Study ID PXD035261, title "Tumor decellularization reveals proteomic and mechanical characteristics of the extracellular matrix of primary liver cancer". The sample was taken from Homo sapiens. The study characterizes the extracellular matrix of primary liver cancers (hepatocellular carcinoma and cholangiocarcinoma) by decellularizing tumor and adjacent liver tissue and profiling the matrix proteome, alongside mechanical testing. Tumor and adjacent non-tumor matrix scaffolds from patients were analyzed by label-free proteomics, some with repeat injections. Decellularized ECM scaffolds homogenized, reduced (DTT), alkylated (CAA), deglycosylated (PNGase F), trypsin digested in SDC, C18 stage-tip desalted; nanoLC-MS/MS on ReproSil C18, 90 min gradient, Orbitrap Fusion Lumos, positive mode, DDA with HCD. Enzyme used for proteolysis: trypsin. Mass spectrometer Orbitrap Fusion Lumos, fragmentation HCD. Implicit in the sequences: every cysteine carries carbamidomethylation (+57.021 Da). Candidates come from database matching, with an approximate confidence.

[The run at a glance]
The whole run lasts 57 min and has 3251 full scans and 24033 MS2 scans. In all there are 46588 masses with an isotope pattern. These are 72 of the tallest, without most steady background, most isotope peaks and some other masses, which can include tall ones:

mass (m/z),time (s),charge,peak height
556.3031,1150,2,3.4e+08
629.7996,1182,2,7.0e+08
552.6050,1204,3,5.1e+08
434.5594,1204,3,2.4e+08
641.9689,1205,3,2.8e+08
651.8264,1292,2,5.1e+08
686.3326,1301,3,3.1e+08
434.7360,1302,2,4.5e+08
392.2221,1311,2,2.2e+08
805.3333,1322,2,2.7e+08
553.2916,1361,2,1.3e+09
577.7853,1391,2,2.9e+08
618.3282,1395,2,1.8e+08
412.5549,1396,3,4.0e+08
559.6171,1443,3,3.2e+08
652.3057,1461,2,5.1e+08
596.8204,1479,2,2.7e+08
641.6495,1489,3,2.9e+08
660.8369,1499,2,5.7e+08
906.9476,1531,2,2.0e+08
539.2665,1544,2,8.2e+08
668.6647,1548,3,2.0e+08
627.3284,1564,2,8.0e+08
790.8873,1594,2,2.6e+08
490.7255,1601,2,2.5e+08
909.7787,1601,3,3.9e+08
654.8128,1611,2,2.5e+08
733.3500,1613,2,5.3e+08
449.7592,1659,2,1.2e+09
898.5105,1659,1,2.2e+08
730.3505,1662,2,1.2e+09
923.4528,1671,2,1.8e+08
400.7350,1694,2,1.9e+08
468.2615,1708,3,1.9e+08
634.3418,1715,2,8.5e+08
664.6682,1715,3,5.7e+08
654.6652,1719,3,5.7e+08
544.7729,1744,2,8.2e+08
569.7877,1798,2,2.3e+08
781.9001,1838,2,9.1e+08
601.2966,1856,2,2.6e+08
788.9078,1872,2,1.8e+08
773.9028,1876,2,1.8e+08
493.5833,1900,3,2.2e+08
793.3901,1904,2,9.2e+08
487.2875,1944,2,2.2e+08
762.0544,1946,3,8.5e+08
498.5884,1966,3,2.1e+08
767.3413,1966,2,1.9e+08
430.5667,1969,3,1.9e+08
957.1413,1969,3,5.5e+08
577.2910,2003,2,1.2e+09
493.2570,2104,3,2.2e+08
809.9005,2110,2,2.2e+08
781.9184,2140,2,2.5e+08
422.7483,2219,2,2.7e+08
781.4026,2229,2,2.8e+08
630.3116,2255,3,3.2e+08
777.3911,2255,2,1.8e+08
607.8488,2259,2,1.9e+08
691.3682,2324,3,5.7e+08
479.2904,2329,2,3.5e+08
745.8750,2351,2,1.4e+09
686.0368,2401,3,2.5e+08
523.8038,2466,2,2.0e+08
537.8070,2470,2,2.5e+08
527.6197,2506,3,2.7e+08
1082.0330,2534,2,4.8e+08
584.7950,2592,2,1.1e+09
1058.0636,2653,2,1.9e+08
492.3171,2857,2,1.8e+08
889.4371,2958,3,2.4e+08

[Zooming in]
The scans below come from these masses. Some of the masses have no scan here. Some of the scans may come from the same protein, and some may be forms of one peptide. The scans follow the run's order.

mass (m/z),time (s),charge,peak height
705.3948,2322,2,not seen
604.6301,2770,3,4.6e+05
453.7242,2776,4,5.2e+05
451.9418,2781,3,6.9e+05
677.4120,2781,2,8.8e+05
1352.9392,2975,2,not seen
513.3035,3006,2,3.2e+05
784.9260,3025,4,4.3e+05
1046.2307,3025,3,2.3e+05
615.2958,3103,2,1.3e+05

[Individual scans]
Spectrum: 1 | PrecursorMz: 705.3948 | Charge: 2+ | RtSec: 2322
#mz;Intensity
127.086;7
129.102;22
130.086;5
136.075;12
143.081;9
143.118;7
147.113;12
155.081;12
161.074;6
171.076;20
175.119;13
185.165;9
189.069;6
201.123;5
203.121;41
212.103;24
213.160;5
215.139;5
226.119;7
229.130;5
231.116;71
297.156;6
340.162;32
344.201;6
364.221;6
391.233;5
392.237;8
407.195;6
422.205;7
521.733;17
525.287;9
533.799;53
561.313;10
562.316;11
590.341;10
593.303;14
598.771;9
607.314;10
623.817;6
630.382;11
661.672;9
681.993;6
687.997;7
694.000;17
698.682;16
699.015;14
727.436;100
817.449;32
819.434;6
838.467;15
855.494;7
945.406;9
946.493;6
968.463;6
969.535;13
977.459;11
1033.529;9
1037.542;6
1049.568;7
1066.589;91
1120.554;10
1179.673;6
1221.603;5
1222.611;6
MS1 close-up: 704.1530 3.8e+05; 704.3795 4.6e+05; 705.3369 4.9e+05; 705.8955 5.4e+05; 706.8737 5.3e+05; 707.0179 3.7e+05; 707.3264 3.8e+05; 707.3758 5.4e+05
Peak labels: 147.113 [y1] | 630.382 [y6] | 727.436 [y7] | 364.221 [y7^2] | 855.494 [y8] | 969.535 [y9] | 1066.589 [y10] | 533.799 [y10^2] | 1179.673 [y11] | 590.341 [y11^2] | 231.116 [b2] | 344.201 [b3] | 129.102 [y1-18] | 130.086 [y1-17] | 838.467 [y8-17] | 1049.568 [y10-17] | 525.287 [y10-17^2] | 203.121 [a2] | 185.165 [int VI-28] | 212.103 [int PN] | 213.160 [int VI] | 215.139 [int LT] | 226.119 [int QP] | 340.162 [int PNQ]
Match: MVIPNQPPLTATK
Confidence: 99%
Source protein: Lipoma-preferred partner (LPP, Q93052)

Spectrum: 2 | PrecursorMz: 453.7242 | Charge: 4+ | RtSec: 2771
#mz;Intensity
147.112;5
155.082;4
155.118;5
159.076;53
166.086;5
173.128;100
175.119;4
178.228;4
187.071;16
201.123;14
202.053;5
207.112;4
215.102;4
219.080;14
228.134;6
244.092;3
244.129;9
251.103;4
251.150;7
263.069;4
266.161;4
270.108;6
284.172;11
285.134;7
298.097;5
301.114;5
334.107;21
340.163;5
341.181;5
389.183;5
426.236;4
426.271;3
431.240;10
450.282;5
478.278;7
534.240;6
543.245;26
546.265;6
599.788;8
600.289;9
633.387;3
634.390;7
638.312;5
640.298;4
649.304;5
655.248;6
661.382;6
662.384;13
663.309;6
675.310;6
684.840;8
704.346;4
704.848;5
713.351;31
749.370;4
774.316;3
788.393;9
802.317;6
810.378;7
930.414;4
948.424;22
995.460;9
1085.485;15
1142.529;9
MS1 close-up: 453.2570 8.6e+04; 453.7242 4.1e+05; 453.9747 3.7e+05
Peak labels: 147.112 [y1] | 284.172 [y2] | 431.240 [y3] | 546.265 [y4] | 675.310 [y5] | 788.393 [y6] | 948.424 [y7] | 1085.485 [y8] | 543.245 [y8^2] | 599.788 [y9^2] | 684.840 [y11^2] | 713.351 [y12^2] | 201.123 [b2] | 266.161 [y2-18] | 930.414 [y7-18] | 534.240 [y8-18^2] | 704.346 [y12-18^2] | 173.128 [a2] | 159.076 [int DA-28] | 187.071 [int DA] | 215.102 [int VD] | 228.134 [int GGL] | 244.092 [int DAG] | 251.150 [int IH] | 285.134 [int FH] | 298.097 [int HC] | 301.114 [int DAGG] | 600.289 [y9^2+i] | 704.848 [y12-18^2+i]
Match: TVDAGGLIHCIEDFHK
Confidence: 99%
Source protein: Lipoma-preferred partner (LPP, Q93052)

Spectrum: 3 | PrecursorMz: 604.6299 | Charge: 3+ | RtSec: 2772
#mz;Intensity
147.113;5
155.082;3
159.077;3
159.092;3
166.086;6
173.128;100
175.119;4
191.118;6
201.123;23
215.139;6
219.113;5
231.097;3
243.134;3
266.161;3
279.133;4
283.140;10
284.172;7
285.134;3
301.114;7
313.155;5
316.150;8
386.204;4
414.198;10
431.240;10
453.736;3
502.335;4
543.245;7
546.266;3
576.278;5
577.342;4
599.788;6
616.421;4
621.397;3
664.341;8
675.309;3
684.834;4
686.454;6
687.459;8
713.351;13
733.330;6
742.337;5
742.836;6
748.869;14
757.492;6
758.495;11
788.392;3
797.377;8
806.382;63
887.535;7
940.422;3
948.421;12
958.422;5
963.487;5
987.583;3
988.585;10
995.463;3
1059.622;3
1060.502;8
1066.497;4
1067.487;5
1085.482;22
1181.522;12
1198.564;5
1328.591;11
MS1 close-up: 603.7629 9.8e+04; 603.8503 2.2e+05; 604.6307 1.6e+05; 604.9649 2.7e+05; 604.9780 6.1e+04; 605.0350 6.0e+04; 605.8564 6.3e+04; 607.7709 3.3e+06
Same neutral mass as scan 2, at another charge and at about the same time. Shared peaks include that scan's y5, y6, y7, y8, y8^2, y9^2, y11^2 and y12^2.
Peak labels: 147.113 [y1] | 284.172 [y2] | 431.240 [y3] | 546.266 [y4] | 675.309 [y5] | 788.392 [y6] | 948.421 [y7] | 1085.482 [y8] | 543.245 [y8^2] | 1198.564 [y9] | 599.788 [y9^2] | 684.834 [y11^2] | 713.351 [y12^2] | 748.869 [y13^2] | 806.382 [y14^2] | 201.123 [b2] | 316.150 [b3] | 266.161 [y2-18] | 797.377 [y14-18^2] | 173.128 [a2] | 215.139 [int IE-28] | 243.134 [int IE] | 285.134 [int FH] | 301.114 [int DAGG]
Match: TVDAGGLIHCIEDFHK
Confidence: 99%
Source protein: Lipoma-preferred partner (LPP, Q93052)

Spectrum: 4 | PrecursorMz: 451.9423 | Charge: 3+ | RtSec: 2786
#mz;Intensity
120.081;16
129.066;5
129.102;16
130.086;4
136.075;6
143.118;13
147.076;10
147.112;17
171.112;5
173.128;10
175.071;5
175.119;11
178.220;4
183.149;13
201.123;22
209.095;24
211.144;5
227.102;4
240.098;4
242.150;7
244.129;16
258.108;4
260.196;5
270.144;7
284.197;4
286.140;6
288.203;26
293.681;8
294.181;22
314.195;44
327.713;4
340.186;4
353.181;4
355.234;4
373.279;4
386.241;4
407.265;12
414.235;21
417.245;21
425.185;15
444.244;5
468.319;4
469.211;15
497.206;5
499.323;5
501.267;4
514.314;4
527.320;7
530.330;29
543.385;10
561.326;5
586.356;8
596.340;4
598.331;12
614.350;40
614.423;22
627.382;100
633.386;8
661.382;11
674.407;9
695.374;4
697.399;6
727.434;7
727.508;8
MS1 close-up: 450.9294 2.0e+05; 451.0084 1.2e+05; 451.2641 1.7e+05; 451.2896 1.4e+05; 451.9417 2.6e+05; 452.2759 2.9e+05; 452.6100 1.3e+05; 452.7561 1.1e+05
Peak labels: 175.119 [y1] | 288.203 [y2] | 417.245 [y3] | 530.330 [y4] | 627.382 [y5] | 314.195 [y5^2] | 201.123 [b2] | 444.244 [b4] | 501.267 [b5] | 614.350 [b6] | 727.434 [b7] | 596.340 [b6-18] | 173.128 [a2] | 586.356 [a6] | 143.118 [int GL-28] | 171.112 [int GL] | 183.149 [int IP-28] | 211.144 [int IP] | 244.129 [int KD] | 284.197 [int GLI] | 286.140 [int DGL] | 340.186 [int PLE] | 414.235 [int LKDG]
Match: SLKDGLIPLEIR
Confidence: 99%
Source protein: Methanethiol oxidase (SELENBP1, Q13228)

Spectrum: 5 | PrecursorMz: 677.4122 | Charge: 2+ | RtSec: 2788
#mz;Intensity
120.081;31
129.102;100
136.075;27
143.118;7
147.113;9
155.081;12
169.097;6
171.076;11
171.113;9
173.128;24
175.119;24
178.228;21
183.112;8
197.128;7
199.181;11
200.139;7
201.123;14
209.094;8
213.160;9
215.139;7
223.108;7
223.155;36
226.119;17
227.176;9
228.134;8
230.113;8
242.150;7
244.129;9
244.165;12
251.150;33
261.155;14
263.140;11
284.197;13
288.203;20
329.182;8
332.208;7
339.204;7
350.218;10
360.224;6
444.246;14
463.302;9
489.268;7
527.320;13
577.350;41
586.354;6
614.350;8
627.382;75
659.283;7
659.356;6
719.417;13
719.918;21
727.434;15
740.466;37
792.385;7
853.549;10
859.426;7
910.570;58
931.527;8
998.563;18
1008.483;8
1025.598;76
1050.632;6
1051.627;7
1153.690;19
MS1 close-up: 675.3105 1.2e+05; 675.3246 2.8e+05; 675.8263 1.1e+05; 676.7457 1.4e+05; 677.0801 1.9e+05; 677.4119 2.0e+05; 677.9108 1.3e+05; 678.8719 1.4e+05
Same neutral mass as scan 4, at another charge and at about the same time. Recurring here: that scan's b2, b4, b6, b7, y1, y2 and y5.
Peak labels: 175.119 [y1] | 288.203 [y2] | 627.382 [y5] | 740.466 [y6] | 853.549 [y7] | 910.570 [y8] | 1025.598 [y9] | 1153.690 [y10] | 577.350 [y10^2] | 201.123 [b2] | 444.246 [b4] | 614.350 [b6] | 727.434 [b7] | 183.112 [b2-18] | 173.128 [a2] | 586.354 [a6] | 143.118 [int GL-28] | 171.113 [int GL] | 199.181 [int LI-28] | 227.176 [int LI] | 244.129 [int KD] | 284.197 [int GLI]
Match: SLKDGLIPLEIR
Confidence: 99%
Source protein: Methanethiol oxidase (SELENBP1, Q13228)

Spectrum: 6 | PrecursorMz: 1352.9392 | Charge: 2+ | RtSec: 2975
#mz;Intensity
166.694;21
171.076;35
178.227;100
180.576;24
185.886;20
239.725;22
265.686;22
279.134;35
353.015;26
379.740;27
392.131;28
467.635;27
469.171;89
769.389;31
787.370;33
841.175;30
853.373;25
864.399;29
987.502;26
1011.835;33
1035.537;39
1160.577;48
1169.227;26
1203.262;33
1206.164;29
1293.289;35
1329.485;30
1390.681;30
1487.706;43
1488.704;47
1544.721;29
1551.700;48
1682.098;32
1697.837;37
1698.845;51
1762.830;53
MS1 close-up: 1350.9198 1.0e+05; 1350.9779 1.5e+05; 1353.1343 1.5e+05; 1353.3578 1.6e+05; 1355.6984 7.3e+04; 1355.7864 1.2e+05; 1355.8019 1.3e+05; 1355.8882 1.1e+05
Peak labels: none made
Match: not identified

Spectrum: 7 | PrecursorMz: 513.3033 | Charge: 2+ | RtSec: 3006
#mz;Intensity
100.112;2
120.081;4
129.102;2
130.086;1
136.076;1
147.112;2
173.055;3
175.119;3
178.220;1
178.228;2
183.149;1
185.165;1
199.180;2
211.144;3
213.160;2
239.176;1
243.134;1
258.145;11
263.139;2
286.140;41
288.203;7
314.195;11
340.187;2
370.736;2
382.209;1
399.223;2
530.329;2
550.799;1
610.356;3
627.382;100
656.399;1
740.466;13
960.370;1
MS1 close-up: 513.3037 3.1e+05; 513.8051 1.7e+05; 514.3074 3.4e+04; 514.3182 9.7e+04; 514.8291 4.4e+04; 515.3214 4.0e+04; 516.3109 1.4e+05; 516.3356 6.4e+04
Relative to scan 4, this peptide measures about 328.21 Da lighter. Shared peaks include that scan's y1, y2, y4, y5 and y5^2. Shifted by that mass: scan 4's b5 to 173.055 (b2 here), b6 to 286.140 (b3 here), b7 to 399.223 (b4 here).
Peak labels: 175.119 [y1] | 288.203 [y2] | 530.329 [y4] | 627.382 [y5] | 314.195 [y5^2] | 740.466 [y6] | 370.736 [y6^2] | 173.055 [b2] | 286.140 [b3] | 399.223 [b4] | 610.356 [y5-17] | 258.145 [a3] | 183.149 [int IP-28] | 211.144 [int IP] | 243.134 [int LE] | 340.187 [int PLE]
Match: DGLIPLEIR
Confidence: 99%
Source protein: Methanethiol oxidase (SELENBP1, Q13228)

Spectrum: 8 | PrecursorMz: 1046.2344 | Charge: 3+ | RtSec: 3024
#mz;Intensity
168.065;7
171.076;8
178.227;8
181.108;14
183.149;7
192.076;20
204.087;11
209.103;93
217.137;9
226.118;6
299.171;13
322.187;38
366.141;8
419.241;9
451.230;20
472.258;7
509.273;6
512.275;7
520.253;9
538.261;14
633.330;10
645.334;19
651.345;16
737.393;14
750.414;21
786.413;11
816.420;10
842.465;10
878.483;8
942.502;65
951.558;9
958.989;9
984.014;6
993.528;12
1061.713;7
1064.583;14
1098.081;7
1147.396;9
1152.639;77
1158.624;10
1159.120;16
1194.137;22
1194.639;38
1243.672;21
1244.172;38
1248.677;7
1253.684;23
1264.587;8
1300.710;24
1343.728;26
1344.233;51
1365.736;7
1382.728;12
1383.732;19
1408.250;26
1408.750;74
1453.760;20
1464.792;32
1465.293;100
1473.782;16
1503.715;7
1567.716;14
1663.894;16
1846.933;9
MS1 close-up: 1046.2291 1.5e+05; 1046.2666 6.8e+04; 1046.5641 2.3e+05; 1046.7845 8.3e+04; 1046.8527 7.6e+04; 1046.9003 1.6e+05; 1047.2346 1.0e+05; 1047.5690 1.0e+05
Peak labels: 419.241 [y3] | 645.334 [y5] | 942.502 [y8] | 1152.639 [y10] | 1253.684 [y11] | 1382.728 [y12] | 1453.760 [y13] | 1663.894 [y15] | 1158.624 [y21^2] | 1194.137 [y22^2] | 1243.672 [y23^2] | 1343.728 [y25^2] | 1408.250 [y26^2] | 1464.792 [y27^2] | 209.103 [b2] | 322.187 [b3] | 451.230 [b4] | 226.118 [b4^2] | 538.261 [b5] | 651.345 [b6] | 750.414 [b7] | 1064.583 [b10] | 1248.677 [b12] | 1473.782 [b14] | 737.393 [b14^2] | 842.465 [b16^2] | 520.253 [b5-18] | 633.330 [b6-18] | 984.014 [b19-18^2] | 181.108 [a2] | 1159.120 [y21^2+i] | 1194.639 [y22^2+i] | 1244.172 [y23^2+i] | 1344.233 [y25^2+i] | 1383.732 [y12+i] | 1408.750 [y26^2+i] | 1465.293 [y27^2+i]
Match: AHLESLVASRPSPQPLAETPIPSLPEFPR
Confidence: 99%
Source protein: Tensin-1 (TNS1, Q9HBL0)

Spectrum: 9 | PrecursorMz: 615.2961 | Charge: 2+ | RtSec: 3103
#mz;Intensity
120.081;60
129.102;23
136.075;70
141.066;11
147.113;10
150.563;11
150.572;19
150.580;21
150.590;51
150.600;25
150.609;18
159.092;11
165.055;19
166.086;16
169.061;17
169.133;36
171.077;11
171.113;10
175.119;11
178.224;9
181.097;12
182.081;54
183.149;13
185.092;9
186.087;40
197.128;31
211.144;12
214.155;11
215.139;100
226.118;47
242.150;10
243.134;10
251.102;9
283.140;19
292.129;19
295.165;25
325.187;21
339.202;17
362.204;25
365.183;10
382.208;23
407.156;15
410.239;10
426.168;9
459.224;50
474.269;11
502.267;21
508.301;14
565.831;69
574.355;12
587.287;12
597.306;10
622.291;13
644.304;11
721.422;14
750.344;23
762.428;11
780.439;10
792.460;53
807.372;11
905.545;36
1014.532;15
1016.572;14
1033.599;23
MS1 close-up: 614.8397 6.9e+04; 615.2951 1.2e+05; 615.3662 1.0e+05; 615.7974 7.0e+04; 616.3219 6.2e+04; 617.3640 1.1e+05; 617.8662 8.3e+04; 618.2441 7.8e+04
Peak labels: 182.081 [y1] | 295.165 [y2] | 186.087 [b2] | 283.140 [b3] | 382.208 [b4] | 644.304 [b6] | 807.372 [b7] | 169.061 [b2-17] | 365.183 [b4-17] | 407.156 [int DYQ] | 426.168 [int FDY] | 459.224 [int PVFD] | 622.291 [int PVFDY] | 750.344 [int PVFDYQ] | 120.081 [imm F] | 136.075 [imm Y]
Match: ANPVFDYQLY
Confidence: 99%
Source protein: Bifunctional epoxide hydrolase 2 (EPHX2, P34913)

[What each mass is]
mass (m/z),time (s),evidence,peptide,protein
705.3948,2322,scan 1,MVIPNQPPLTATK,LPP
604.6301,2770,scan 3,TVDAGGLIHCIEDFHK,LPP
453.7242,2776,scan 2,TVDAGGLIHCIEDFHK,LPP
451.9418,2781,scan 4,SLKDGLIPLEIR,SELENBP1
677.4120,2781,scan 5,SLKDGLIPLEIR,SELENBP1
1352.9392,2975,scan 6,no label,-
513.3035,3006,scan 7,DGLIPLEIR,SELENBP1
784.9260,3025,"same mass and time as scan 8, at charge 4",AHLESLVASRPSPQPLAETPIPSLPEFPR,TNS1
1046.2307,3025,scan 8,AHLESLVASRPSPQPLAETPIPSLPEFPR,TNS1
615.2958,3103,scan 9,ANPVFDYQLY,EPHX2

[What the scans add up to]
- Scans 1, 2 and 3: 2 peptides of Lipoma-preferred partner (LPP, Q93052). These scans cover residues 164-176 and 515-530 of its 612 residues.
- Scans 4, 5 and 7: 2 peptides of Methanethiol oxidase (SELENBP1, Q13228). These scans cover residues 243-254 of its 472 residues.